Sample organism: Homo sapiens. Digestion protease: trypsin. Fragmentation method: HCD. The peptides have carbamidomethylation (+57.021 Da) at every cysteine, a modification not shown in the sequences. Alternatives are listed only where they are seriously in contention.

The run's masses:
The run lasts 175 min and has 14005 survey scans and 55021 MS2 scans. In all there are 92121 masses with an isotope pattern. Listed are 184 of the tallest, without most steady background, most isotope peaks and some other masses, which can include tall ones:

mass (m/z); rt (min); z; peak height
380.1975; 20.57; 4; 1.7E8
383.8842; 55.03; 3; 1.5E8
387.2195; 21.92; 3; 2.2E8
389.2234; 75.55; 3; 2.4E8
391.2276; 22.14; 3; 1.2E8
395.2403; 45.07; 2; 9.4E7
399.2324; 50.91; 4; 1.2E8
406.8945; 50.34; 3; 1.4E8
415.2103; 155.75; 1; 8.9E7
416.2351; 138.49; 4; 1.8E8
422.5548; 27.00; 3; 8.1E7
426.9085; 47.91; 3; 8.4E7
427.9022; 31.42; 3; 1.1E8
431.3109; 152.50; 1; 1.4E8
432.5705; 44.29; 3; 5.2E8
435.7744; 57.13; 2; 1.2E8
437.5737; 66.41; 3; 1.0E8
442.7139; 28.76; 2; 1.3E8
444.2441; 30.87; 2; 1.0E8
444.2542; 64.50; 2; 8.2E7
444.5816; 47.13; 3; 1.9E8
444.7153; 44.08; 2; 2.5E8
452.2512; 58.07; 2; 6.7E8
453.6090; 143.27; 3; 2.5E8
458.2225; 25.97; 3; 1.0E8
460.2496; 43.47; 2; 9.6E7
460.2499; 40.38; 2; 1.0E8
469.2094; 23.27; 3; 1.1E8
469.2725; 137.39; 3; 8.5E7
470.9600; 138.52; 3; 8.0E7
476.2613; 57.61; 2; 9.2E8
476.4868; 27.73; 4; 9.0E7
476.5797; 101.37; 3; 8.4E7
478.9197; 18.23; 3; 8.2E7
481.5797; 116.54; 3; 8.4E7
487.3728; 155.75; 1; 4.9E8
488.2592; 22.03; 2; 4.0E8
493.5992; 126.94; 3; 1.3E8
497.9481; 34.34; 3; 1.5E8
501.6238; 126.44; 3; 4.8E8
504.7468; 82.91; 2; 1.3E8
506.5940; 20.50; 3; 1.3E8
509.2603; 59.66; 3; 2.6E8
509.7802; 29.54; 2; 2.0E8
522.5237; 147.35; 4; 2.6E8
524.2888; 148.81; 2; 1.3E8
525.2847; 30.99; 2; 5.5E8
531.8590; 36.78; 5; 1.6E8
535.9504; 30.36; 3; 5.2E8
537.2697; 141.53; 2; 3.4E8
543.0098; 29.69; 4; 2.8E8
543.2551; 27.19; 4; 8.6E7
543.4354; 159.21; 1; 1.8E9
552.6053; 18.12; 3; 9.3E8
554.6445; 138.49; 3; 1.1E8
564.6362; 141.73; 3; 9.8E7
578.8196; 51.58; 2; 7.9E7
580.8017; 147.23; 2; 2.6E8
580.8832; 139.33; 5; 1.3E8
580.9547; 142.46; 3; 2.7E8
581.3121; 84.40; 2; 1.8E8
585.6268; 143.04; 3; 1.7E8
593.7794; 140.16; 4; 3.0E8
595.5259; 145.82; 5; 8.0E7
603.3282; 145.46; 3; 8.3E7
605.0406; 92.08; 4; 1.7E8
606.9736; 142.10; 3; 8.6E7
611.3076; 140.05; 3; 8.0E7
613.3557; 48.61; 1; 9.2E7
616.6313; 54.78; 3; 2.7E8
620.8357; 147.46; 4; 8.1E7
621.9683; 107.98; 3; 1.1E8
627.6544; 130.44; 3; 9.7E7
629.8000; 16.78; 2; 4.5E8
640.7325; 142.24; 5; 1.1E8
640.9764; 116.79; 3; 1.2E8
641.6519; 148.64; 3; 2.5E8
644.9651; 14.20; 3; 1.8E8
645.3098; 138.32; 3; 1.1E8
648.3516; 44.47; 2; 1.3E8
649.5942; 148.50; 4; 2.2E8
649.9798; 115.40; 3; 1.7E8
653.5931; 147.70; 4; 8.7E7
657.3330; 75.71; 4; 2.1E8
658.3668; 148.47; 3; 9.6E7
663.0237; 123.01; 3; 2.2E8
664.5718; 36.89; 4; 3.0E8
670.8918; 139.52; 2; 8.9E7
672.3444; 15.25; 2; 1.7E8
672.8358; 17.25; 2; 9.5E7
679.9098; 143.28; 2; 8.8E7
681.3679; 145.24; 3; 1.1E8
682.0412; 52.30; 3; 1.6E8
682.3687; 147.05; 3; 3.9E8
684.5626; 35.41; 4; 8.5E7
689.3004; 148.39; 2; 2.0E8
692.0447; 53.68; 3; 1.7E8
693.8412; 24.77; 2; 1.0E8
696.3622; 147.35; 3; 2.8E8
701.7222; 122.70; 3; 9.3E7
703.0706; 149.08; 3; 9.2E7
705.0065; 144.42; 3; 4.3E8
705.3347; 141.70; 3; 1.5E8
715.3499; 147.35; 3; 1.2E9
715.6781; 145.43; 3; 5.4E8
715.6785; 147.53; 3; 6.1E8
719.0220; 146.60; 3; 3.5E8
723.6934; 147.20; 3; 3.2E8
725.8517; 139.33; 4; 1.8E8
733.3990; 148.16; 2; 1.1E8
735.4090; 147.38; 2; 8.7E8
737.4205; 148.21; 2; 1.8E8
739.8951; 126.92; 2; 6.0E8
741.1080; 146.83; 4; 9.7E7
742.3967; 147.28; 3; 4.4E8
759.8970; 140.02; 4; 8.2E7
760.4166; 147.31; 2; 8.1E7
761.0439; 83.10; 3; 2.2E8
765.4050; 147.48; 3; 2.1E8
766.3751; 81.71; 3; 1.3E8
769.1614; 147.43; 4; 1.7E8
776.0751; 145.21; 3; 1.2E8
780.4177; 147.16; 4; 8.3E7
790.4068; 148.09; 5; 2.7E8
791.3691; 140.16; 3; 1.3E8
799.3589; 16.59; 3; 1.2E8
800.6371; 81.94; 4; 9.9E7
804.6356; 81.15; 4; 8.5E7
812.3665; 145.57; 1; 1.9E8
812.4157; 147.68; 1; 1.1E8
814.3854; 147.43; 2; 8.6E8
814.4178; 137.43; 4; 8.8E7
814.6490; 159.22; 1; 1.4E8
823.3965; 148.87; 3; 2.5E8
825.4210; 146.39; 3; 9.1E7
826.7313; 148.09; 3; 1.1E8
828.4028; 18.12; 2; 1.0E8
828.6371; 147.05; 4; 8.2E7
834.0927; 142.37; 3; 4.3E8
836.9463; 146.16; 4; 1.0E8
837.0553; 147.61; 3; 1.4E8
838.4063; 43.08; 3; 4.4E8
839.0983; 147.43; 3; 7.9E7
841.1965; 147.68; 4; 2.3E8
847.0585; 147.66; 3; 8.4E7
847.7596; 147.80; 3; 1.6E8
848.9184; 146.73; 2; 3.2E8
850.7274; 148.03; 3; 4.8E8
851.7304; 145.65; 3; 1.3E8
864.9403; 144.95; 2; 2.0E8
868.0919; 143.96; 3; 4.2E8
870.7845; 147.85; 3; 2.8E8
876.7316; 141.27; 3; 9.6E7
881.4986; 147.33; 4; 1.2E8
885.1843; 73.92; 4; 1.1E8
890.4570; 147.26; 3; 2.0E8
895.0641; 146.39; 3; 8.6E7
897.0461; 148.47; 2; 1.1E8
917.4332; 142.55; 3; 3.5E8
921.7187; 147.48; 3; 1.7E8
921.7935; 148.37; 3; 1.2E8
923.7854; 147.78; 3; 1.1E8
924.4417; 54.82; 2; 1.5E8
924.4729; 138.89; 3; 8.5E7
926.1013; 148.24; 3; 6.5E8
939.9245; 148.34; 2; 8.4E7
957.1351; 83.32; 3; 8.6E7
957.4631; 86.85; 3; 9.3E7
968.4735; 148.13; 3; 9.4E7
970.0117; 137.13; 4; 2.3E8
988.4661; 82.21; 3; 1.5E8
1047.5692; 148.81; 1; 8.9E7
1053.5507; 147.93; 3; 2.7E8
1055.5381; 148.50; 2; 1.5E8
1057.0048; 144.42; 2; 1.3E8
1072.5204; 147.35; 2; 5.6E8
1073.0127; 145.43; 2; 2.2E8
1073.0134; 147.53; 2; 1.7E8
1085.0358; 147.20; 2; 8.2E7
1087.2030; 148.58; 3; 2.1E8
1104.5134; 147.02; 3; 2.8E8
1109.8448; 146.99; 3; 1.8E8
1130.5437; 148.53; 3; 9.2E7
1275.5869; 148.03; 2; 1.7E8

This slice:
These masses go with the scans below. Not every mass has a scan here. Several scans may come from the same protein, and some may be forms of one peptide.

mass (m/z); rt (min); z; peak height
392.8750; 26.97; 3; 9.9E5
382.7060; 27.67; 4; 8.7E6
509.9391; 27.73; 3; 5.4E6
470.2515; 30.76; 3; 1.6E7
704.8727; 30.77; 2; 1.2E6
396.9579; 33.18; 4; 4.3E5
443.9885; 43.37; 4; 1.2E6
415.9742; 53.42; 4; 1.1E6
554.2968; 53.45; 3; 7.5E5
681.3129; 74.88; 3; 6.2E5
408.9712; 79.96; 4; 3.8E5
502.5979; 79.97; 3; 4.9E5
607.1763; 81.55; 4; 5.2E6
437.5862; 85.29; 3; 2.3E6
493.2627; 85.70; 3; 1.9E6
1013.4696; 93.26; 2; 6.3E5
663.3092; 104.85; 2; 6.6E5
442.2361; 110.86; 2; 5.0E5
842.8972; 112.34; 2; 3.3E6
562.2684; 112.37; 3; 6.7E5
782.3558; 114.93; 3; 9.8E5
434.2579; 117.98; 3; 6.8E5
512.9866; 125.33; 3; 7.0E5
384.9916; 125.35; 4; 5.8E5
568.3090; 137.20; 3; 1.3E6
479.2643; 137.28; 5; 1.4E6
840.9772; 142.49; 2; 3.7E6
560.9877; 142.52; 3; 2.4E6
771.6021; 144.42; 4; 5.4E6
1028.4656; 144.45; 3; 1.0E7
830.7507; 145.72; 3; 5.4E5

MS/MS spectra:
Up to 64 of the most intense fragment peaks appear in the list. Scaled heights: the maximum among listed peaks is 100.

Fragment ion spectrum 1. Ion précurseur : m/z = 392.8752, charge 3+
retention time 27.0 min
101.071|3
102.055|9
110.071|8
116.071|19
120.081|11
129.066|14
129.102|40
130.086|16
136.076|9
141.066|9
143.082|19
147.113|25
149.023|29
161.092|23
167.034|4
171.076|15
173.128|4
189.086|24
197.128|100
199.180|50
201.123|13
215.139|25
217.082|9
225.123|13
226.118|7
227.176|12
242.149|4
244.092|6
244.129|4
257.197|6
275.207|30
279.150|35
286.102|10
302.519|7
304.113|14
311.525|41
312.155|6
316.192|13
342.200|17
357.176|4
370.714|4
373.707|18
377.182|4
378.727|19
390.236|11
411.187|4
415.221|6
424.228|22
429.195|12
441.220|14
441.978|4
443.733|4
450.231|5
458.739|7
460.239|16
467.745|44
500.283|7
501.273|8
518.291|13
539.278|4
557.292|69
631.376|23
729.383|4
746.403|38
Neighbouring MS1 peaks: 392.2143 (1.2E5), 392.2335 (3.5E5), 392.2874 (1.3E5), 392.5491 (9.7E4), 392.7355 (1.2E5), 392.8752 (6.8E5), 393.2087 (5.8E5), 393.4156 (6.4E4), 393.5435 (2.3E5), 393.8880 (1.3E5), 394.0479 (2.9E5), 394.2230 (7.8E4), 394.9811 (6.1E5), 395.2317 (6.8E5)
Likeliest peptide: ELSTDLQDKK
Match probability: 99%
From: IQ motif and SEC7 domain-containing protein 2 (IQSEC2, Q5JU85)
Fragment assignments: 147.11 (y1+), 275.21 (y2+), 390.24 (y3+), 518.29 (y4+), 631.38 (y5+), 316.19 (y5++), 746.40 (y6+), 373.71 (y6++), 424.23 (y7++), 467.75 (y8++), 129.10 (y1-H2O+), 130.09 (y1-NH3+), 257.20 (y2-H2O+), 500.28 (y4-H2O+), 729.38 (y6-NH3+), 415.22 (y7-H2O++), 458.74 (y8-H2O++), 225.12 (b2-H2O+), 312.16 (b3-H2O+), 102.06 (a1+), 215.14 (a2+), 286.10 (STD-H2O internal), 304.11 (STD internal), 357.18 (DLQ internal), 101.07 (Q immonium)

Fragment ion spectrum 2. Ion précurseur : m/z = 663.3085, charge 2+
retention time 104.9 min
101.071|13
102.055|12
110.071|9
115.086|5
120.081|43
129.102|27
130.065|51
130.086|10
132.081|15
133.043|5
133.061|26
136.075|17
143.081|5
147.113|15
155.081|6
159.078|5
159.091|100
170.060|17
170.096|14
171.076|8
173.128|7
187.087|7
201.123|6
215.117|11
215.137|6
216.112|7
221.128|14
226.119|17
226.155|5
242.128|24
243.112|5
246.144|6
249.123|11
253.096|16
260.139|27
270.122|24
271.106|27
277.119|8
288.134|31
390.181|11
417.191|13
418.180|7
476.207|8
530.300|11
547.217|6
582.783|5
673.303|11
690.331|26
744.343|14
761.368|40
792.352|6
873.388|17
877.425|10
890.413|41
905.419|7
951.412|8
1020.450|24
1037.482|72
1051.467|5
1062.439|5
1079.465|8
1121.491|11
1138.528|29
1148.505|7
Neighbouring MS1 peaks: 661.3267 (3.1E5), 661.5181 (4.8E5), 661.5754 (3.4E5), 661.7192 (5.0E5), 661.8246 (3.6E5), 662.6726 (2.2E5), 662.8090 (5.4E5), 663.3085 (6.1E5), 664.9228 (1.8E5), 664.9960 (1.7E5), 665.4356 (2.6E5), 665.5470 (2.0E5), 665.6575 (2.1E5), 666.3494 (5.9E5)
Likeliest peptide: WTFEACRQIN picked at isotope +1
Match probability: 99%
From: Neuronal pentraxin-1 (NPTX1, Q15818)
Fragment assignments: 133.06 (y1+), 246.14 (y2+), 530.30 (y4+), 690.33 (y5+), 761.37 (y6+), 890.41 (y7+), 1037.48 (y8+), 1138.53 (y9+), 288.13 (b2+), 951.41 (b7+), 476.21 (b7++), 1079.47 (b8+), 673.30 (y5-NH3+), 744.34 (y6-NH3+), 873.39 (y7-NH3+), 1020.45 (y8-NH3+), 1121.49 (y9-NH3+), 270.12 (b2-H2O+), 417.19 (b3-H2O+), 1062.44 (b8-NH3+), 260.14 (a2+), 221.13 (TF-CO internal), 249.12 (TF internal), 277.12 (FE internal), 101.07 (Q immonium), 102.06 (E immonium), 120.08 (F immonium), 133.04 (C(cam) immonium), 159.09 (W immonium)

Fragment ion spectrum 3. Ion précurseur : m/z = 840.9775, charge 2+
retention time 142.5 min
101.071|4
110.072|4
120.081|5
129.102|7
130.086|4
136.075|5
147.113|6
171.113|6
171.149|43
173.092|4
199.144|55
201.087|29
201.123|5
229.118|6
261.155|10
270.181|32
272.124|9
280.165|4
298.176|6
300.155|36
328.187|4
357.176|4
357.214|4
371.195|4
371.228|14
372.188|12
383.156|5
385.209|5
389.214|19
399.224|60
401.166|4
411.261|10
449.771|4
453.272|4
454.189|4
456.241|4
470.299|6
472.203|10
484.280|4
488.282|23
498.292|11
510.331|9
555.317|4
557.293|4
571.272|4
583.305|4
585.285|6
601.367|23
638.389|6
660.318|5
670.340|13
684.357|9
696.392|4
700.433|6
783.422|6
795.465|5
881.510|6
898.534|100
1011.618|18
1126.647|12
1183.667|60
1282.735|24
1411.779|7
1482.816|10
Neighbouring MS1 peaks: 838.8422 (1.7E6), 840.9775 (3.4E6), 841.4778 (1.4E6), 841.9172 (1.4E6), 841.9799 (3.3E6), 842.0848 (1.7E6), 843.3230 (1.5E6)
Likeliest peptide: VVAEVGDIPTVLVQNK
Match probability: 99%
From: Ras-related protein Rab-23 (RAB23, Q9ULC3)
Fragment assignments: 147.11 (y1+), 261.16 (y2+), 389.21 (y3+), 488.28 (y4+), 601.37 (y5+), 700.43 (y6+), 898.53 (y8+), 449.77 (y8++), 1011.62 (y9+), 1126.65 (y10+), 1183.67 (y11+), 1282.74 (y12+), 1411.78 (y13+), 1482.82 (y14+), 199.14 (b2+), 270.18 (b3+), 399.22 (b4+), 498.29 (b5+), 555.32 (b6+), 670.34 (b7+), 783.42 (b8+), 129.10 (y1-H2O+), 130.09 (y1-NH3+), 372.19 (y3-NH3+), 881.51 (y8-NH3+), 171.15 (a2+), 371.23 (a4+), 470.30 (a5+), 171.11 (VA internal), 173.09 (AE-CO internal), 201.09 (AE internal), 201.12 (TV internal), 229.12 (EV internal), 272.12 (VGD internal), 280.17 (PTV-H2O internal), 298.18 (PTV internal), 300.16 (VAE internal), 357.18 (AEVG internal), 385.21 (VGDI internal), 401.17 (EVGD internal), 411.26 (IPTV internal), 510.33 (PTVLV internal), 638.39 (PTVLVQ internal), 101.07 (Q immonium)

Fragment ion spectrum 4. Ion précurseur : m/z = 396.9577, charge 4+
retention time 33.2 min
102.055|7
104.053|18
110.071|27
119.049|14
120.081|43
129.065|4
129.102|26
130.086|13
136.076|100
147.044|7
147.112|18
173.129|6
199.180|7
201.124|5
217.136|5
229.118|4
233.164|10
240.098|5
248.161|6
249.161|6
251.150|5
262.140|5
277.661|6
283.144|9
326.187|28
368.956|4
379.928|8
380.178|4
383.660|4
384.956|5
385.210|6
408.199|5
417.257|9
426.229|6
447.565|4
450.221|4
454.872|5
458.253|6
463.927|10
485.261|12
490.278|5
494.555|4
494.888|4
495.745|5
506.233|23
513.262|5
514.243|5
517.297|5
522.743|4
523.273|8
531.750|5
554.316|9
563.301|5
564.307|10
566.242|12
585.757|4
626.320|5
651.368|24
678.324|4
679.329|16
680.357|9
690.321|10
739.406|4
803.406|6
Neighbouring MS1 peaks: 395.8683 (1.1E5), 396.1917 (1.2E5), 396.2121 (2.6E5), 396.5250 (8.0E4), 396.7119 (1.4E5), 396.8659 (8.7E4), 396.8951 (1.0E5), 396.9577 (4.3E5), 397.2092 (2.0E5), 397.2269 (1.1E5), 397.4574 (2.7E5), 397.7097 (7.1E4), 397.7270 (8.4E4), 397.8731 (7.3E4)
Likeliest peptide: MLRDM[Oxidation]TGLPHNRK
Match probability: 75%
Lower-ranked matches: M[Oxidation]LRDMTGLPHNRK, probability 25%
The peaks do not settle the modification site.
From: Arf-GAP domain and FG repeat-containing protein 1 (AGFG1, P52594)
Fragment assignments under the best match: 147.11 (y1+), 417.26 (y3+), 554.32 (y4+), 277.66 (y4++), 651.37 (y5+), 326.19 (y5++), 447.57 (y11+++), 485.26 (y12+++), 129.10 (y1-H2O+), 130.09 (y1-NH3+), 217.14 (a2+), 104.05 (M immonium), 110.07 (H immonium)

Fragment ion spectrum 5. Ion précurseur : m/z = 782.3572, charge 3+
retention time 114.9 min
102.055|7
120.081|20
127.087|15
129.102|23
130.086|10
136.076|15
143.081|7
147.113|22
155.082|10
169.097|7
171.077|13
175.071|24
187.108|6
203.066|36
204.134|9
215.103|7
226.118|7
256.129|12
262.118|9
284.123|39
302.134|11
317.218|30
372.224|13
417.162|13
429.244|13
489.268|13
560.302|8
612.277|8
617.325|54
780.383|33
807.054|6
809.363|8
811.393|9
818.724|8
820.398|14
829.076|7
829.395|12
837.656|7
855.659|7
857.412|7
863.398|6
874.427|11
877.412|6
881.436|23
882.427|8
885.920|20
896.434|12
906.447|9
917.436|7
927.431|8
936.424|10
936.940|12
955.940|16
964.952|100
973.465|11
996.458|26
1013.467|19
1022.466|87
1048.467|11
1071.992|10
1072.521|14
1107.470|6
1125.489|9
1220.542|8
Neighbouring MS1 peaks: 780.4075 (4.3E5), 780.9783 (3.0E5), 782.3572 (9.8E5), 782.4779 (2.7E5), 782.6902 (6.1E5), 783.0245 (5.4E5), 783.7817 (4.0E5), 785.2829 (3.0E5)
Likeliest peptide: DSVN[Deamidated]GTMARSSLEDTYGAGDGLK
Match probability: 99%
From: IQ motif and SEC7 domain-containing protein 2 (IQSEC2, Q5JU85)
Fragment assignments: 147.11 (y1+), 317.22 (y3+), 489.27 (y5+), 560.30 (y6+), 617.33 (y7+), 780.38 (y8+), 881.44 (y9+), 996.46 (y10+), 820.40 (y16++), 885.92 (y17++), 964.95 (y19++), 1022.47 (y20++), 1071.99 (y21++), 203.07 (b2+), 302.13 (b3+), 417.16 (b4+), 1107.47 (b11+), 1220.54 (b12+), 129.10 (y1-H2O+), 130.09 (y1-NH3+), 811.39 (y16-H2O++), 877.41 (y17-NH3++), 927.43 (y18-H2O++), 955.94 (y19-H2O++), 1013.47 (y20-H2O++), 284.12 (b3-H2O+), 175.07 (a2+), 169.10 (SV-H2O internal), 187.11 (SV internal), 215.10 (VN[Deamidated] internal), 102.06 (E immonium), 136.08 (Y immonium)

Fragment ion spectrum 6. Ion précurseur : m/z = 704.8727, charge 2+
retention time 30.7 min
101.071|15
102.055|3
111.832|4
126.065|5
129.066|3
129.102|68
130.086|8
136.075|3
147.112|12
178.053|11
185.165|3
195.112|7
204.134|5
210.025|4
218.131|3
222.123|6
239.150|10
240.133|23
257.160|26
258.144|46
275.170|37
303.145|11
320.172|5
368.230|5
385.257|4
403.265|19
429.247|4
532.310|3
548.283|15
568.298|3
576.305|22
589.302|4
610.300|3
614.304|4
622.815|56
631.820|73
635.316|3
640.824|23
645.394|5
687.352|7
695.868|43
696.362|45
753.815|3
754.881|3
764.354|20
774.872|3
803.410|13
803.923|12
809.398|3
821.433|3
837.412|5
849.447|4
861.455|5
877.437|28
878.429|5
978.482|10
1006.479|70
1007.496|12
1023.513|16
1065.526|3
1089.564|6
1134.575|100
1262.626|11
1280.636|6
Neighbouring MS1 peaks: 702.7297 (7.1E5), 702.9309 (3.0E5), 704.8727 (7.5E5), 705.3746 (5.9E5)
Likeliest peptide: YRVESELEKQK
Match probability: 99%
From: IQ motif and SEC7 domain-containing protein 2 (IQSEC2, Q5JU85)
Fragment assignments: 147.11 (y1+), 275.17 (y2+), 403.27 (y3+), 532.31 (y4+), 645.39 (y5+), 861.46 (y7+), 1089.56 (y9+), 320.17 (b2+), 548.28 (b4+), 635.32 (b5+), 764.35 (b6+), 877.44 (b7+), 1006.48 (b8+), 1134.58 (b9+), 1262.63 (b10+), 631.82 (b10++), 129.10 (y1-H2O+), 130.09 (y1-NH3+), 257.16 (y2-H2O+), 258.14 (y2-NH3+), 385.26 (y3-H2O+), 303.15 (b2-NH3+), 622.82 (b10-H2O++), 849.45 (a7+), 978.48 (a8+), 695.87 (precursor-H2O++), 696.36 (precursor-NH3++), 101.07 (Q immonium), 102.06 (E immonium), 136.08 (Y immonium)

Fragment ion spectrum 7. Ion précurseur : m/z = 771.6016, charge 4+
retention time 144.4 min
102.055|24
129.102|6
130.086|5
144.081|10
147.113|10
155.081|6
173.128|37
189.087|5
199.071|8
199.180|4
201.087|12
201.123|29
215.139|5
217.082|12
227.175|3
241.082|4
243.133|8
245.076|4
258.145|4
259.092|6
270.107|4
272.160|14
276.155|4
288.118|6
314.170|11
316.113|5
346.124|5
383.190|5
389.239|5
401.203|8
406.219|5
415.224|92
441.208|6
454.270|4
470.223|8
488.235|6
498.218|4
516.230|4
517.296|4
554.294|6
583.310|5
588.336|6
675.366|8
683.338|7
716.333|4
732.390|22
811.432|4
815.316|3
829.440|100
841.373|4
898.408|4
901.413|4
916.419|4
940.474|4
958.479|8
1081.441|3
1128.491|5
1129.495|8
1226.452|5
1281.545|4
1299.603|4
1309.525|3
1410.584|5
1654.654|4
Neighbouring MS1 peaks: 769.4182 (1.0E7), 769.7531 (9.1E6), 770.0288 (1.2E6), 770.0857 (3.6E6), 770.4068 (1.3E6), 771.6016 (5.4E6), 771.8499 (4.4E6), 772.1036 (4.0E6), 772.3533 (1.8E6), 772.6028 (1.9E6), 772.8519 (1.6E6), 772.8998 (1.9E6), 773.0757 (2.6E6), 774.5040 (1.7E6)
Likeliest peptide: SLAESIDEALNCHPSGPMSEEPGSAQLEK
Match probability: 99%
From: IQ motif and SEC7 domain-containing protein 2 (IQSEC2, Q5JU85)
Fragment assignments: 147.11 (y1+), 276.16 (y2+), 389.24 (y3+), 517.30 (y4+), 588.34 (y5+), 675.37 (y6+), 732.39 (y7+), 829.44 (y8+), 415.22 (y8++), 958.48 (y9+), 201.12 (b2+), 272.16 (b3+), 401.20 (b4+), 488.24 (b5+), 916.42 (b9+), 841.37 (b16++), 129.10 (y1-H2O+), 130.09 (y1-NH3+), 258.15 (y2-H2O+), 811.43 (y8-H2O+), 406.22 (y8-H2O++), 940.47 (y9-H2O+), 383.19 (b4-H2O+), 470.22 (b5-H2O+), 583.31 (b6-H2O+), 898.41 (b9-H2O+), 173.13 (a2+), 155.08 (GP internal), 189.09 (ES-CO internal), 199.07 (ES-H2O internal), 201.09 (AE internal), 215.14 (LE-CO internal), 217.08 (ES internal), 241.08 (EE-H2O internal), 243.13 (LE internal), 245.08 (DE internal), 259.09 (EE internal), 270.11 (AES-H2O internal), 288.12 (AES internal), 314.17 (LAE internal), 316.11 (DEA internal), 346.12 (SEE internal), 441.21 (PGSAQ internal), 554.29 (PGSAQL internal), 102.06 (E immonium)

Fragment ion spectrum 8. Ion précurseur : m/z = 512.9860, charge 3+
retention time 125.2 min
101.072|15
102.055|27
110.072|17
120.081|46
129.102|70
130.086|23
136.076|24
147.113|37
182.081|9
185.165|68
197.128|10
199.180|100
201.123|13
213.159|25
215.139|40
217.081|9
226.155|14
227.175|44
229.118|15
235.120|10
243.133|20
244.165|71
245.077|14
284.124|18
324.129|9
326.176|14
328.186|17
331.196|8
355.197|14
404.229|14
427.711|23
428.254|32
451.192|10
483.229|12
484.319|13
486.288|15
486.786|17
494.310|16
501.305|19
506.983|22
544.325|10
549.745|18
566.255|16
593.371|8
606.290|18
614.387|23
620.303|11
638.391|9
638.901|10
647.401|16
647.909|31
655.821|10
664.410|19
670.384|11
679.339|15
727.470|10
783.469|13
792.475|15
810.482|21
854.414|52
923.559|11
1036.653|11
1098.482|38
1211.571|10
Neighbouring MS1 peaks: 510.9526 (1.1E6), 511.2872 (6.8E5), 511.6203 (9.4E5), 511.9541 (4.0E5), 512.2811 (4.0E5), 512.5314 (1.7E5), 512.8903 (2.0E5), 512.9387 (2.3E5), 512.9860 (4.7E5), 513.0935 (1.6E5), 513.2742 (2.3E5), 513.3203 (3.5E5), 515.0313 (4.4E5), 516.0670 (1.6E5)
Likeliest peptide: ELLRVAQILKEPK
Match probability: 99%
From: ATP synthase peripheral stalk subunit OSCP, mitochondrial (ATP5PO, P48047)
Fragment assignments: 147.11 (y1+), 244.17 (y2+), 501.31 (y4+), 614.39 (y5+), 727.47 (y6+), 647.91 (y11++), 243.13 (b2+), 810.48 (b7+), 923.56 (b8+), 1036.65 (b9+), 647.40 (b11++), 129.10 (y1-H2O+), 130.09 (y1-NH3+), 226.16 (y2-H2O+), 355.20 (y3-H2O+), 638.90 (y11-H2O++), 494.31 (b4-H2O+), 593.37 (b5-H2O+), 664.41 (b6-H2O+), 792.48 (b7-H2O+), 638.39 (b11-H2O++), 102.06 (a1+), 215.14 (a2+), 506.98 (precursor-H2O+++), 101.07 (Q immonium)

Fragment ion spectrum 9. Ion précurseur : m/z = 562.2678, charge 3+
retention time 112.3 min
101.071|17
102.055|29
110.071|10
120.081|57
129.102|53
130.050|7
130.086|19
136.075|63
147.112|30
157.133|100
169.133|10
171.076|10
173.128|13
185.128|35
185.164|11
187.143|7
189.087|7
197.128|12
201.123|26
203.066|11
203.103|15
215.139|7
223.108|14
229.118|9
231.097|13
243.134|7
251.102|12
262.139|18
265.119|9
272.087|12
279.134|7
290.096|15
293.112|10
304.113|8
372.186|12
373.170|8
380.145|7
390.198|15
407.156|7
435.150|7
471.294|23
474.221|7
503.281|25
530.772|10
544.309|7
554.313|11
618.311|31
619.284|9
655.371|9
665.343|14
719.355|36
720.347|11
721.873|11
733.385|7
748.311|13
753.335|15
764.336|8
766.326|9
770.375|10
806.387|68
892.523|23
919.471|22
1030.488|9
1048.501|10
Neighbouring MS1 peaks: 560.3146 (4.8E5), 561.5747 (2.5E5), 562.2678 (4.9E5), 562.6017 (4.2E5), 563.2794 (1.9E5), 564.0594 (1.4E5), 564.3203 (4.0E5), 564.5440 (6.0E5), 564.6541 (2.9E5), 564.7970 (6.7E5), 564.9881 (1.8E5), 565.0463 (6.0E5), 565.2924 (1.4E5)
Likeliest peptide: ALSDSYELSTDLQDK
Match probability: 99%
From: IQ motif and SEC7 domain-containing protein 2 (IQSEC2, Q5JU85)
Fragment assignments: 147.11 (y1+), 262.14 (y2+), 390.20 (y3+), 503.28 (y4+), 618.31 (y5+), 719.36 (y6+), 806.39 (y7+), 919.47 (y8+), 185.13 (b2+), 474.22 (b5+), 766.33 (b7+), 129.10 (y1-H2O+), 130.09 (y1-NH3+), 372.19 (y3-H2O+), 373.17 (y3-NH3+), 748.31 (b7-H2O+), 157.13 (a2+), 171.08 (ST-H2O internal), 173.13 (LS-CO internal), 189.09 (ST internal), 201.12 (LS internal), 203.07 (SD internal), 215.14 (EL-CO internal), 223.11 (SY-CO internal), 229.12 (DL internal), 243.13 (EL internal), 251.10 (SY internal), 265.12 (YE-CO internal), 272.09 (SDS-H2O internal), 290.10 (SDS internal), 293.11 (YE internal), 304.11 (STD internal), 380.15 (SYE internal), 101.07 (Q immonium), 102.06 (E immonium), 136.08 (Y immonium)

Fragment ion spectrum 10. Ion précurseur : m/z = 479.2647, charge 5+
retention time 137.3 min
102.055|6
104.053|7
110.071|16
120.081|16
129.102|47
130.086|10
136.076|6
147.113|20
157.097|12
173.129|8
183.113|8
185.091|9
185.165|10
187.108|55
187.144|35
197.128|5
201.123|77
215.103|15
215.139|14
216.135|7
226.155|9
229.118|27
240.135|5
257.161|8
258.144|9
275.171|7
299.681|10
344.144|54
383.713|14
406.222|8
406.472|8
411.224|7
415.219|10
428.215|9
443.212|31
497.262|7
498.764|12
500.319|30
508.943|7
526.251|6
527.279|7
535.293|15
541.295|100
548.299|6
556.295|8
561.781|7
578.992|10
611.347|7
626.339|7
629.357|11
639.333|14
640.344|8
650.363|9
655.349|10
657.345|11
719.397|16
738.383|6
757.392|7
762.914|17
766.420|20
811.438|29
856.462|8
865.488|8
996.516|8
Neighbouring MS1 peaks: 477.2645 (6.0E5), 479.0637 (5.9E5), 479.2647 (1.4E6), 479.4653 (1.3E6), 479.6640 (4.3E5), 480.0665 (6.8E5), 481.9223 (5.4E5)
Likeliest peptide: DLDVITIPSKDVVMVHEPKQK picked at isotope +1
Match probability: 99%
From: Kinesin-like protein KIF2A (KIF2A, O00139)
Fragment assignments: 147.11 (y1+), 275.17 (y2+), 500.32 (y4+), 629.36 (y5+), 766.42 (y6+), 383.71 (y6++), 865.49 (y7+), 996.52 (y8+), 498.76 (y8++), 548.30 (y9++), 655.35 (y11++), 719.40 (y12++), 762.91 (y13++), 508.94 (y13+++), 811.44 (y14++), 541.30 (y14+++), 578.99 (y15+++), 650.36 (y17+++), 229.12 (b2+), 344.14 (b3+), 443.21 (b4+), 556.30 (b5+), 657.35 (b6+), 129.10 (y1-H2O+), 130.09 (y1-NH3+), 257.16 (y2-H2O+), 258.14 (y2-NH3+), 611.35 (y5-H2O+), 639.33 (b6-H2O+), 640.34 (b12-NH3++), 201.12 (a2+), 415.22 (a4+), 157.10 (PS-CO internal), 185.09 (PS internal), 187.11 (DV-CO internal), 187.14 (IT-CO internal), 197.13 (IT-H2O internal), 215.10 (DV internal), 215.14 (IT internal), 216.14 (SK internal), 226.16 (PK internal), 428.22 (PSKD internal), 527.28 (PSKDV internal), 102.06 (E immonium), 104.05 (M immonium), 110.07 (H immonium)

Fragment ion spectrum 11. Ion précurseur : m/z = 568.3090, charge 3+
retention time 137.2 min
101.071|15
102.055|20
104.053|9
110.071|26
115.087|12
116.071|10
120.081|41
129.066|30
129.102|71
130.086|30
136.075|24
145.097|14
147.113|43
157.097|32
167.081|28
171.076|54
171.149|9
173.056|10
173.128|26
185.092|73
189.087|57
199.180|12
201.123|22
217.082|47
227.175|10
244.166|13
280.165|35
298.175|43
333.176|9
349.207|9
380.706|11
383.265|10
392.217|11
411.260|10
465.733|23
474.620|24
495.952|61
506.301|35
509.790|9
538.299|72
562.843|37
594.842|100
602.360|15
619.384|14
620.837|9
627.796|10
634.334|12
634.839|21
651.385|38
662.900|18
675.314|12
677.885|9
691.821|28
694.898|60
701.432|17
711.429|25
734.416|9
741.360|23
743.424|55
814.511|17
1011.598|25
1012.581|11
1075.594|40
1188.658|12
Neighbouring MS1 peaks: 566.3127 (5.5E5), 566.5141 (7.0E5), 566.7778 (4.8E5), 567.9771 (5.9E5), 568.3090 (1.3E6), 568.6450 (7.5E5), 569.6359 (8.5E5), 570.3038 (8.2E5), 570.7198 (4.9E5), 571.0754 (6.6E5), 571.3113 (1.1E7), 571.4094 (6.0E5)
Likeliest peptide: TDPSILGGM[Oxidation]IVRIGEK picked at isotope +1
Match probability: 99%
From: ATP synthase peripheral stalk subunit OSCP, mitochondrial (ATP5PO, P48047)
Fragment assignments: 147.11 (y1+), 333.18 (y3+), 602.36 (y5+), 701.43 (y6+), 814.51 (y7+), 509.79 (y9++), 1075.59 (y10+), 538.30 (y10++), 594.84 (y11++), 651.39 (y12++), 694.90 (y13++), 743.42 (y14++), 495.95 (y14+++), 217.08 (b2+), 129.10 (y1-H2O+), 130.09 (y1-NH3+), 1011.60 (y10-CH4SO+), 506.30 (y10-CH4SO++), 562.84 (y11-CH4SO++), 619.38 (y12-CH4SO++), 662.90 (y13-CH4SO++), 711.43 (y14-CH4SO++), 734.42 (y14-H2O++), 189.09 (a2+), 280.17 (PSI-H2O internal), 298.18 (PSI internal), 411.26 (PSIL internal), 102.06 (E immonium), 104.05 (M immonium)

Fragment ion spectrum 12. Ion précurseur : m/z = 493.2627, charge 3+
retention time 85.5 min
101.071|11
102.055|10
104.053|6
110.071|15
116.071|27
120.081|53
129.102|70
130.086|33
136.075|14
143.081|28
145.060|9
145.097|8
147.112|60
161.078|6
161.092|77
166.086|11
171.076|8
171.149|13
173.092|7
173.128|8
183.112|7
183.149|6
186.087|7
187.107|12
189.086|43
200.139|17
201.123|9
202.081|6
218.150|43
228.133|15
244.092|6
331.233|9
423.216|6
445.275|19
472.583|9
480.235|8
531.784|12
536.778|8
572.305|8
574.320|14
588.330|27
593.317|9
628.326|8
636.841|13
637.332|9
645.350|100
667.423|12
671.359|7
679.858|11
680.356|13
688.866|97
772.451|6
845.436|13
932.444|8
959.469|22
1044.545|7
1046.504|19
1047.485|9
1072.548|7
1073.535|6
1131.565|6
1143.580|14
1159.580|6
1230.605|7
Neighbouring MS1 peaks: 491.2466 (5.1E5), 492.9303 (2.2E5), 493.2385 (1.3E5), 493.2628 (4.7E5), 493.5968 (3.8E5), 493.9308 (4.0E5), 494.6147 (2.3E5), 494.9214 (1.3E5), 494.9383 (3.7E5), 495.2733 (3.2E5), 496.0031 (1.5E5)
Likeliest peptide: TSNIRANFENLAK
Match probability: 99%
From: Src substrate cortactin (CTTN, Q14247)
Fragment assignments: 147.11 (y1+), 218.15 (y2+), 331.23 (y3+), 445.28 (y4+), 574.32 (y5+), 531.78 (y9++), 588.33 (y10++), 645.35 (y11++), 688.87 (y12++), 189.09 (b2+), 129.10 (y1-H2O+), 130.09 (y1-NH3+), 200.14 (y2-H2O+), 201.12 (y2-NH3+), 636.84 (y11-NH3++), 679.86 (y12-H2O++), 680.36 (y12-NH3++), 171.08 (b2-H2O+), 161.09 (a2+), 186.09 (AN internal), 202.08 (SN internal), 228.13 (NI internal), 244.09 (EN internal), 102.06 (E immonium), 120.08 (F immonium)

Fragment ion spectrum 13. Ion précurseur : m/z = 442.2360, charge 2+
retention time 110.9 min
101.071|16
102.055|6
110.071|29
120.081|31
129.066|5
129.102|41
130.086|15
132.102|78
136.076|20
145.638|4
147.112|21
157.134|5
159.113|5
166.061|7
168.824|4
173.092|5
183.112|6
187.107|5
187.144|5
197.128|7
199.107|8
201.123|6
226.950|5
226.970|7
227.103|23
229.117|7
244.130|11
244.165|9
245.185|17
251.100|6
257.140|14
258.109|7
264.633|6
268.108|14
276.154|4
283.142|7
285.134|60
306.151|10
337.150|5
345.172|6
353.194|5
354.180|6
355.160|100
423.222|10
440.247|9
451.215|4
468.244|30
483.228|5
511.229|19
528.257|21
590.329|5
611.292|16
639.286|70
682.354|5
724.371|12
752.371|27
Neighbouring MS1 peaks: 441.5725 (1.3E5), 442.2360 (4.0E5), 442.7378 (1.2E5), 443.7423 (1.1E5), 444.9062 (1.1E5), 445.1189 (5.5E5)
Likeliest peptide: unknown

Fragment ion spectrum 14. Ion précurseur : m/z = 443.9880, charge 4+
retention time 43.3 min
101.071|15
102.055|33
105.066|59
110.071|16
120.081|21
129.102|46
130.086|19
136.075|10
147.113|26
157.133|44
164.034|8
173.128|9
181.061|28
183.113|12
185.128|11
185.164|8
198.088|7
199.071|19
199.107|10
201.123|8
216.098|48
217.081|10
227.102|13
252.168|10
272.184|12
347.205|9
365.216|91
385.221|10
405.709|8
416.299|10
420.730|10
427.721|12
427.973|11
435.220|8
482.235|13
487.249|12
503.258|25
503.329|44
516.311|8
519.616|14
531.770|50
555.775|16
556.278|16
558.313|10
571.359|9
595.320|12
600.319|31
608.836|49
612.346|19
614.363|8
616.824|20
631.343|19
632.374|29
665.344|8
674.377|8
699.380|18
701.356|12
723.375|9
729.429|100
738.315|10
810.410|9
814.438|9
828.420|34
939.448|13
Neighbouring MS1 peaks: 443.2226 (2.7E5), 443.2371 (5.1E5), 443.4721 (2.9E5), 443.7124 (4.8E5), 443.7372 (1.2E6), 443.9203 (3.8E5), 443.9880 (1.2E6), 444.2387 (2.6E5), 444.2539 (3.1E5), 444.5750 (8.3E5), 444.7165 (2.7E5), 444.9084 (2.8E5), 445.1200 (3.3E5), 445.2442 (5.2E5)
Likeliest peptide: KKDPIEM[Oxidation]FHSGQLVK
Match probability: 90%
From: tRNA-dihydrouridine(20a/20b) synthase [NAD(P)+]-like (DUS4L, O95620)
Fragment assignments: 147.11 (y1+), 531.77 (y9++), 701.36 (y12++), 129.10 (b2++), 503.26 (b8++), 130.09 (y1-NH3+), 101.07 (Q immonium), 102.06 (E immonium), 110.07 (H immonium), 120.08 (F immonium)
Further peaks fit a co-eluting peptide: ITRSLQDLQQK [z=3] - 516.31 (y4+), 571.36 (b5+), 631.34 (y5+), 814.44 (b7+)

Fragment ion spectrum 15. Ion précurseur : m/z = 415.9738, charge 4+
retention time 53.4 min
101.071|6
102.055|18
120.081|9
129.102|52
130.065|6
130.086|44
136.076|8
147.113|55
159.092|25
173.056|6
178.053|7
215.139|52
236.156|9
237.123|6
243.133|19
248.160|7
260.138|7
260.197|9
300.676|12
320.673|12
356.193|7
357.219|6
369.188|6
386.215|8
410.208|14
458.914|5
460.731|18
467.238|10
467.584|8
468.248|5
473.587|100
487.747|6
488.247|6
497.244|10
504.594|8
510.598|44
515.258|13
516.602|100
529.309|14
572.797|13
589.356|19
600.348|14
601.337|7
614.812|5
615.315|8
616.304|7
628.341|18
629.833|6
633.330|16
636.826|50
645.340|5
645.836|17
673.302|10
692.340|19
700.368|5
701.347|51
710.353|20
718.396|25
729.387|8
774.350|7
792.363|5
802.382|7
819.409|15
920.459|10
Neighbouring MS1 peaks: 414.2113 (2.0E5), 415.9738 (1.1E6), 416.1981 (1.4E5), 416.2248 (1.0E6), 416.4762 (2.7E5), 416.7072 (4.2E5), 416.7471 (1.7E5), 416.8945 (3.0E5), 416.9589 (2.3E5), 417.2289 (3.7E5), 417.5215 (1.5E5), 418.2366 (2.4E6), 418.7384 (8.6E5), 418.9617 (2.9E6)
Likeliest peptide: LETRQITWSRGADK
Match probability: 99%
From: 1-phosphatidylinositol 4,5-bisphosphate phosphodiesterase gamma-1 (PLCG1, P19174)
Fragment assignments: 147.11 (y1+), 633.33 (y6+), 819.41 (y7+), 410.21 (y7++), 920.46 (y8+), 460.73 (y8++), 473.59 (y12+++), 516.60 (y13+++), 243.13 (b2+), 628.34 (b5+), 700.37 (b12++), 129.10 (y1-H2O+), 130.09 (y1-NH3+), 615.32 (y6-H2O+), 616.30 (y6-NH3+), 802.38 (y7-NH3+), 215.14 (a2+), 600.35 (a5+), 386.22 (TRQ internal), 488.25 (ITWS internal), 515.26 (ETRQ internal), 101.07 (Q immonium), 102.06 (E immonium), 159.09 (W immonium)

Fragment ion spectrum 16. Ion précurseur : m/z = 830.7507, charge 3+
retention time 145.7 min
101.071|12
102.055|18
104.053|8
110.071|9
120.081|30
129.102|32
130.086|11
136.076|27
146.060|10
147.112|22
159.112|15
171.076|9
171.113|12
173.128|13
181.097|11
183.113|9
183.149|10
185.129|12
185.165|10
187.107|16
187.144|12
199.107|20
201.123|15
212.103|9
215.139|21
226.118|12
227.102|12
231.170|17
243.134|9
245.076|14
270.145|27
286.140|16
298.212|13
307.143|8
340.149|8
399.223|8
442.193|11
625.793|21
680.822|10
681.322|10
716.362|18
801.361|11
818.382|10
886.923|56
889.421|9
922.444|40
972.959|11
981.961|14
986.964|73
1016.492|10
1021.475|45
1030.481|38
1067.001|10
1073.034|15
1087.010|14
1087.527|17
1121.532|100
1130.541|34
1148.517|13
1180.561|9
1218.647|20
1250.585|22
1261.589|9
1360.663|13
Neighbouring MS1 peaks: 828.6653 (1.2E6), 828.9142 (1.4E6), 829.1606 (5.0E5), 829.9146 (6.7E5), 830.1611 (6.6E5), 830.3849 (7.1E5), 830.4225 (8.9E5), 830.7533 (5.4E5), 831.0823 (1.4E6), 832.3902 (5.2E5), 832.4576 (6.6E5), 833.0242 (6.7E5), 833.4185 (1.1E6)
Likeliest peptide: none found

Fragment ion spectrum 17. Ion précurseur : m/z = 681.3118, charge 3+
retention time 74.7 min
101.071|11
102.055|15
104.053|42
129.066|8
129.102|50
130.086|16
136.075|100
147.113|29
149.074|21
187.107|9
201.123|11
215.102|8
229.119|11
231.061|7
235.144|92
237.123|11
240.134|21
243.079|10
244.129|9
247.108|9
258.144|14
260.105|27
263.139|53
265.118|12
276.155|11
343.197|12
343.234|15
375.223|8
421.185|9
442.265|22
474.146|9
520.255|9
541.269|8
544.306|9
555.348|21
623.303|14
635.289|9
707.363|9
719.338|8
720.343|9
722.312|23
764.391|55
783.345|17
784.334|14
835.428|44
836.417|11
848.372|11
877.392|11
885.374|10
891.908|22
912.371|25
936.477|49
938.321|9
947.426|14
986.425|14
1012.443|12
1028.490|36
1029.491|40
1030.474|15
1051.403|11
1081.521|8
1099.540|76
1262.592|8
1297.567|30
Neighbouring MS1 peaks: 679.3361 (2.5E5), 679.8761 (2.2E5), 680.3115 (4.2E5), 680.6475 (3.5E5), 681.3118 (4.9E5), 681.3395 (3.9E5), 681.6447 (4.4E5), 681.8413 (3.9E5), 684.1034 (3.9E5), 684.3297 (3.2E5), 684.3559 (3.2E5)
Likeliest peptide: KDVVLMDDDVECTM[Oxidation]VEK
Match probability: 90%
From: Protein kinase C theta type (PRKCQ, Q04759)
Fragment assignments: 147.11 (y1+), 276.16 (y2+), 375.22 (y3+), 623.30 (y5+), 912.37 (y7+), 244.13 (b2+), 343.20 (b3+), 442.27 (b4+), 555.35 (b5+), 129.10 (y1-H2O+), 130.09 (y1-NH3+), 258.14 (y2-H2O+), 719.34 (y6-CH4SO+), 102.06 (E immonium), 104.05 (M immonium)

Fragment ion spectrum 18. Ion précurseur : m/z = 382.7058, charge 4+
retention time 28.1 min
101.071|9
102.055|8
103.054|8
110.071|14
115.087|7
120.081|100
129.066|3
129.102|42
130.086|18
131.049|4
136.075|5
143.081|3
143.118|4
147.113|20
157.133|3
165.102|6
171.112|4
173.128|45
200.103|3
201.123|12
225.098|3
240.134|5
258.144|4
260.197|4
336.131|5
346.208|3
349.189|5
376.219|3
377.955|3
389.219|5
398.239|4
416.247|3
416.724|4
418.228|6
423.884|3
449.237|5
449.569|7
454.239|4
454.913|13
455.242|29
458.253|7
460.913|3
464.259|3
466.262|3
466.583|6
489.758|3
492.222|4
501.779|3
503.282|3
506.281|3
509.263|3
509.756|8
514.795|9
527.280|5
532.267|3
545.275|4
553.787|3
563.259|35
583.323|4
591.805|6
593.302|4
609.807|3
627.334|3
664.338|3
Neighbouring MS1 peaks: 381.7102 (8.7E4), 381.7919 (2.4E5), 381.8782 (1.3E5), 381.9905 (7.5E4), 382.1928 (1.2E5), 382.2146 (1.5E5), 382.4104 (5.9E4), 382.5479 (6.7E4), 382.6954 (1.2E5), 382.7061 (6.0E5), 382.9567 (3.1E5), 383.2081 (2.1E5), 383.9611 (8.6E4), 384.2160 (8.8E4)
Likeliest peptide: FQSHIRVQGEAQK
Match probability: 99%
From: IQ motif and SEC7 domain-containing protein 2 (IQSEC2, Q5JU85)
Fragment assignments: 147.11 (y1+), 346.21 (y3+), 532.27 (y5+), 458.25 (y8++), 514.80 (y9++), 583.32 (y10++), 389.22 (y10+++), 418.23 (y11+++), 460.91 (y12+++), 527.28 (b9++), 591.81 (b10++), 129.10 (y1-H2O+), 130.09 (y1-NH3+), 258.14 (y2-NH3+), 506.28 (y9-NH3++), 489.76 (b8-H2O++), 101.07 (Q immonium), 102.06 (E immonium), 110.07 (H immonium), 120.08 (F immonium)

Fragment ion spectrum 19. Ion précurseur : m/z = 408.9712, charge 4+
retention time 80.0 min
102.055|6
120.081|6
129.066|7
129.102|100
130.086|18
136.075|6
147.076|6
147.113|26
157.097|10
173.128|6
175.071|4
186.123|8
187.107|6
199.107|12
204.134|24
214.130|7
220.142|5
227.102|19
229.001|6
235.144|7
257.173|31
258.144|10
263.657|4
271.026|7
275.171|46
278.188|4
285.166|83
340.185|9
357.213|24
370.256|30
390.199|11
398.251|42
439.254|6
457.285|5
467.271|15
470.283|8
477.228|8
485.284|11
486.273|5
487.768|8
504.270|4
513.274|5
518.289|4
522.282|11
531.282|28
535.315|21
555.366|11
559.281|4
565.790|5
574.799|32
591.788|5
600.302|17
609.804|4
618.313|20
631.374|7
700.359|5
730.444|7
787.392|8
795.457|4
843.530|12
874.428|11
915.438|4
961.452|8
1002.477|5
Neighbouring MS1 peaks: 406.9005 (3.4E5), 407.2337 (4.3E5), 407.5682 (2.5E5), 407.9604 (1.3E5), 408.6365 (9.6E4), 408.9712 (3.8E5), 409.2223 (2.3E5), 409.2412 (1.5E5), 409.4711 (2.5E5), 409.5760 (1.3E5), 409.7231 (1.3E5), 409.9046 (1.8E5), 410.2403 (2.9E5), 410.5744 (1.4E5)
Likeliest peptide: RGALSSSLRDLSDAGK
Match probability: 99%
From: IQ motif and SEC7 domain-containing protein 2 (IQSEC2, Q5JU85)
Fragment assignments: 147.11 (y1+), 204.13 (y2+), 275.17 (y3+), 390.20 (y4+), 477.23 (y5+), 487.77 (y9++), 531.28 (y10++), 574.80 (y11++), 618.31 (y12++), 214.13 (b2+), 285.17 (b3+), 398.25 (b4+), 485.28 (b5+), 522.28 (b10++), 129.10 (y1-H2O+), 130.09 (y1-NH3+), 186.12 (y2-H2O+), 187.11 (y2-NH3+), 258.14 (y3-NH3+), 565.79 (y11-H2O++), 609.80 (y12-NH3++), 467.27 (b5-H2O+), 513.27 (b10-H2O++), 257.17 (a3+), 370.26 (a4+), 457.29 (a5+), 129.07 (GA internal), 147.08 (SS-CO internal), 175.07 (SS internal)

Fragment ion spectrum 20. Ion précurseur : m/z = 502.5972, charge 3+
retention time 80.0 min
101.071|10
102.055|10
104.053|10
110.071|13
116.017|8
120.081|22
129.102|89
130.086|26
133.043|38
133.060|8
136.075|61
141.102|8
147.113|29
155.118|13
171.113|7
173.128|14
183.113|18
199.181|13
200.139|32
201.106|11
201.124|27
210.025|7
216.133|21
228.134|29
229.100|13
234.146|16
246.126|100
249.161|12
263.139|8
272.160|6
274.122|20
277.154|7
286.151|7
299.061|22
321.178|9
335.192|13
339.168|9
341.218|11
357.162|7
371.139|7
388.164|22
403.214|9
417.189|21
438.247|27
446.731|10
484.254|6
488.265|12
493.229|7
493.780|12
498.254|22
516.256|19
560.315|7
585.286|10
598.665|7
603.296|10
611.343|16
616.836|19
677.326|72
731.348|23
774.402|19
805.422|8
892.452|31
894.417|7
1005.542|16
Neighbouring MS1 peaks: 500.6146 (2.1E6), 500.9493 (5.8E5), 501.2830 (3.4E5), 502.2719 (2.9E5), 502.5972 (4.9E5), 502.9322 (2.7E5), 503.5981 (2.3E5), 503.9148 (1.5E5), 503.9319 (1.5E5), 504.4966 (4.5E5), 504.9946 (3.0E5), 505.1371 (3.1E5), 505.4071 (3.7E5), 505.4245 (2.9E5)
Likeliest peptide: CLNLISKPCVSSK
Match probability: 99%
From: Differentially expressed in FDCP 8 homolog (DEF8, Q6ZN54)
Fragment assignments: 147.11 (y1+), 234.15 (y2+), 321.18 (y3+), 677.33 (y6+), 339.17 (y6++), 805.42 (y7+), 403.21 (y7++), 892.45 (y8+), 446.73 (y8++), 1005.54 (y9+), 616.84 (y11++), 274.12 (b2+), 388.16 (b3+), 129.10 (y1-H2O+), 130.09 (y1-NH3+), 216.13 (y2-H2O+), 371.14 (b3-NH3+), 133.04 (a1+), 246.13 (a2+), 341.22 (LNL internal), 357.16 (PCV internal)

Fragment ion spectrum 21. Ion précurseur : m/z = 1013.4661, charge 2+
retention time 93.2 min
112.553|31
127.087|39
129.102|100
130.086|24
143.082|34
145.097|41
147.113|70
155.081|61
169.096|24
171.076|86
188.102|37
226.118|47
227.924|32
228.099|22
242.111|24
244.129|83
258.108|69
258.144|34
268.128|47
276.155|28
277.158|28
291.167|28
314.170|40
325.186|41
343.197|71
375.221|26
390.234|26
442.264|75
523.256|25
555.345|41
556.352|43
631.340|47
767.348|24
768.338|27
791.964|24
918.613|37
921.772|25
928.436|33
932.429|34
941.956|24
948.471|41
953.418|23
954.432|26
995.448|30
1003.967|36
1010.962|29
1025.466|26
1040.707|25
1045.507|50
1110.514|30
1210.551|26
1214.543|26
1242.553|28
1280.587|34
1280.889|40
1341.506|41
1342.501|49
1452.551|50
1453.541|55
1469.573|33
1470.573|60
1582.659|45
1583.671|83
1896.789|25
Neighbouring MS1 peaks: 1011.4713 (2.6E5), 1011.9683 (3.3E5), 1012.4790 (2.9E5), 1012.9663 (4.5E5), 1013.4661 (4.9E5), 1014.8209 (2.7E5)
Against scan 17, the neutral mass is about 16.00 Da lighter. Shared peaks include that scan's b2+, b3+, b4+, b5+, y1+, y2+ and y3+.
Likeliest peptide: KDVVLMDDDVECTMVEK
Match probability: 99%
From: Protein kinase C theta type (PRKCQ, Q04759)
Fragment assignments: 147.11 (y1+), 276.16 (y2+), 375.22 (y3+), 767.35 (y6+), 995.45 (y8+), 244.13 (b2+), 343.20 (b3+), 442.26 (b4+), 555.35 (b5+), 129.10 (y1-H2O+), 130.09 (y1-NH3+), 258.14 (y2-H2O+), 1453.54 (y12-H2O+), 226.12 (b2-H2O+), 325.19 (b3-H2O+), 1242.55 (b11-NH3+), 314.17 (DVV internal)

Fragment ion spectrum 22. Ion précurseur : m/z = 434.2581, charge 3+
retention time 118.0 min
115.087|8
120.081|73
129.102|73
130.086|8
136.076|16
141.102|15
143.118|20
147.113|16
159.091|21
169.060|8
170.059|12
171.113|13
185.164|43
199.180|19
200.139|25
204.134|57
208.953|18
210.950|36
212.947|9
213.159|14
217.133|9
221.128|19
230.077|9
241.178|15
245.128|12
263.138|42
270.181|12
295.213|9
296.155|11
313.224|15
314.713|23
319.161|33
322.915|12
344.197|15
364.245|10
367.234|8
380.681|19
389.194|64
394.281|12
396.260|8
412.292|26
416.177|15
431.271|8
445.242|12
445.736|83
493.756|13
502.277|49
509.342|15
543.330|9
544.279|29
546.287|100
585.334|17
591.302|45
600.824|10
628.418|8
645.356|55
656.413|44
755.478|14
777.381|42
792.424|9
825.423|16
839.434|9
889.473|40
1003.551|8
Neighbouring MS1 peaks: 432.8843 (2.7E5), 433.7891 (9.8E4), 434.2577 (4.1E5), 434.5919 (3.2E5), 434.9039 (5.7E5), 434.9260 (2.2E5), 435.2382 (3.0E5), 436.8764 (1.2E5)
Likeliest peptide: VAKLPFVINDGK
Match probability: 99%
From: Neuronal pentraxin-1 (NPTX1, Q15818)
Fragment assignments: 147.11 (y1+), 204.13 (y2+), 319.16 (y3+), 546.29 (y5+), 645.36 (y6+), 792.42 (y7+), 889.47 (y8+), 445.24 (y8++), 171.11 (b2+), 412.29 (b4+), 509.34 (b5+), 656.41 (b6+), 755.48 (b7+), 129.10 (y1-H2O+), 130.09 (y1-NH3+), 416.18 (y4-NH3+), 141.10 (b3-H2O++), 394.28 (b4-H2O+), 143.12 (a2+), 628.42 (a6+), 313.22 (AKL internal), 344.20 (PFV internal), 120.08 (F immonium)

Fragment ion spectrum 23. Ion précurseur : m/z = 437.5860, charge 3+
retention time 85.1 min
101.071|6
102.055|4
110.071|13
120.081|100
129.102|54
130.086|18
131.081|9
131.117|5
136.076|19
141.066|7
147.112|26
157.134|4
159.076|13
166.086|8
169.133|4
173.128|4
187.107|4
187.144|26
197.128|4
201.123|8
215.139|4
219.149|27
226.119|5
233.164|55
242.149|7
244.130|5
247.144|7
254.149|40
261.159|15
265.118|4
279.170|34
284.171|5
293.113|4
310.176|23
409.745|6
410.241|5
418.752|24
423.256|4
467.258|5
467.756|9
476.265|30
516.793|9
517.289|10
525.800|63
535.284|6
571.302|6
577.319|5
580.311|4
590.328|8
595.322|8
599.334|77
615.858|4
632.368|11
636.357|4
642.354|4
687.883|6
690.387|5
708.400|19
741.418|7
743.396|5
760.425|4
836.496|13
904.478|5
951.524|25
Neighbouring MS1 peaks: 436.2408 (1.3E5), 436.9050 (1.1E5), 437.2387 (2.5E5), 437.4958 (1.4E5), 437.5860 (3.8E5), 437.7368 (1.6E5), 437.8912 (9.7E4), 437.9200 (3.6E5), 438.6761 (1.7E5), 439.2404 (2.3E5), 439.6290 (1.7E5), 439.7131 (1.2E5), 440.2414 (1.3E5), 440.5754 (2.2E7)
Likeliest peptide: LFVDKIREYK
Match probability: 99%
From: ATP synthase peripheral stalk subunit F6, mitochondrial (ATP5PF, P18859)
Fragment assignments: 147.11 (y1+), 310.18 (y2+), 595.32 (y4+), 708.40 (y5+), 836.50 (y6+), 418.75 (y6++), 951.52 (y7+), 476.27 (y7++), 525.80 (y8++), 599.33 (y9++), 261.16 (b2+), 129.10 (y1-H2O+), 130.09 (y1-NH3+), 690.39 (y5-H2O+), 409.75 (y6-H2O++), 410.24 (y6-NH3++), 467.26 (y7-H2O++), 467.76 (y7-NH3++), 516.79 (y8-H2O++), 517.29 (y8-NH3++), 590.33 (y9-H2O++), 233.16 (a2+), 219.15 (FV-CO internal), 244.13 (DK internal), 247.14 (FV internal), 265.12 (EY-CO internal), 293.11 (EY internal), 102.06 (E immonium), 120.08 (F immonium), 136.08 (Y immonium)

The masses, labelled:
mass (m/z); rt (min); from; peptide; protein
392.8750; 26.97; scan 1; ELSTDLQDKK; IQSEC2
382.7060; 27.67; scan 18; FQSHIRVQGEAQK; IQSEC2
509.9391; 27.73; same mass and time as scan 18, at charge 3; FQSHIRVQGEAQK; IQSEC2
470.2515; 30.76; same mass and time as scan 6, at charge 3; YRVESELEKQK; IQSEC2
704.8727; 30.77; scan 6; YRVESELEKQK; IQSEC2
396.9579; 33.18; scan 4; MLRDM[Oxidation]TGLPHNRK (site uncertain); AGFG1
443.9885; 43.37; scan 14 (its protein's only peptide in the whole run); KKDPIEM[Oxidation]FHSGQLVK; DUS4L (rests on one peptide)
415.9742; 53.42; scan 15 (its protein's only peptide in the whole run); LETRQITWSRGADK; PLCG1 (rests on one peptide)
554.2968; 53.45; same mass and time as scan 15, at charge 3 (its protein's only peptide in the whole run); LETRQITWSRGADK; PLCG1 (rests on one peptide)
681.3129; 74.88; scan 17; KDVVLMDDDVECTM[Oxidation]VEK; PRKCQ
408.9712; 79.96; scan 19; RGALSSSLRDLSDAGK; IQSEC2
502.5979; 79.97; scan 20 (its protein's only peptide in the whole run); CLNLISKPCVSSK; DEF8 (rests on one peptide)
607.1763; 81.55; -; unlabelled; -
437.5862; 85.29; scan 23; LFVDKIREYK; ATP5PF
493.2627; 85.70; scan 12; TSNIRANFENLAK; CTTN
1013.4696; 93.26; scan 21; KDVVLMDDDVECTMVEK; PRKCQ
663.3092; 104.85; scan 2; WTFEACRQIN picked at isotope +1; NPTX1
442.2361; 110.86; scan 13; unlabelled; -
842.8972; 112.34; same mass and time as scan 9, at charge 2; ALSDSYELSTDLQDK; IQSEC2
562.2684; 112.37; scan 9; ALSDSYELSTDLQDK; IQSEC2
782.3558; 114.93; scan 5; DSVN[Deamidated]GTMARSSLEDTYGAGDGLK; IQSEC2
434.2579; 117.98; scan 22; VAKLPFVINDGK; NPTX1
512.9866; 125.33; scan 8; ELLRVAQILKEPK; ATP5PO
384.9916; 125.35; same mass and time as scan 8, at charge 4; ELLRVAQILKEPK; ATP5PO
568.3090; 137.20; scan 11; TDPSILGGM[Oxidation]IVRIGEK picked at isotope +1; ATP5PO
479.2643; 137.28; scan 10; DLDVITIPSKDVVMVHEPKQK picked at isotope +1; KIF2A
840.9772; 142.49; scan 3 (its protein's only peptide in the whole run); VVAEVGDIPTVLVQNK; RAB23 (rests on one peptide)
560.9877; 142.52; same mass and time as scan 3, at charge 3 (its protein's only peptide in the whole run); VVAEVGDIPTVLVQNK; RAB23 (rests on one peptide)
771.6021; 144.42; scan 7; SLAESIDEALNCHPSGPMSEEPGSAQLEK; IQSEC2
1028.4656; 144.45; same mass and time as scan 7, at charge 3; SLAESIDEALNCHPSGPMSEEPGSAQLEK; IQSEC2
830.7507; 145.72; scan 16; unlabelled; -

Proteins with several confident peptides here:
- Scans 1, 5, 6, 7, 9, 18 and 19: 7 peptides of IQ motif and SEC7 domain-containing protein 2 (IQSEC2, Q5JU85). These scans cover residues 318-333, 470-498, 840-852, 1089-1099 and 1114-1152 of its 1488 residues.
- Scans 2 and 22: 2 peptides of Neuronal pentraxin-1 (NPTX1, Q15818). These scans cover residues 300-311 and 423-432 of its 432 residues.
- Scans 8 and 11: 2 peptides of ATP synthase peripheral stalk subunit OSCP, mitochondrial (ATP5PO, P48047). These scans cover residues 61-73 and 177-192 of its 213 residues.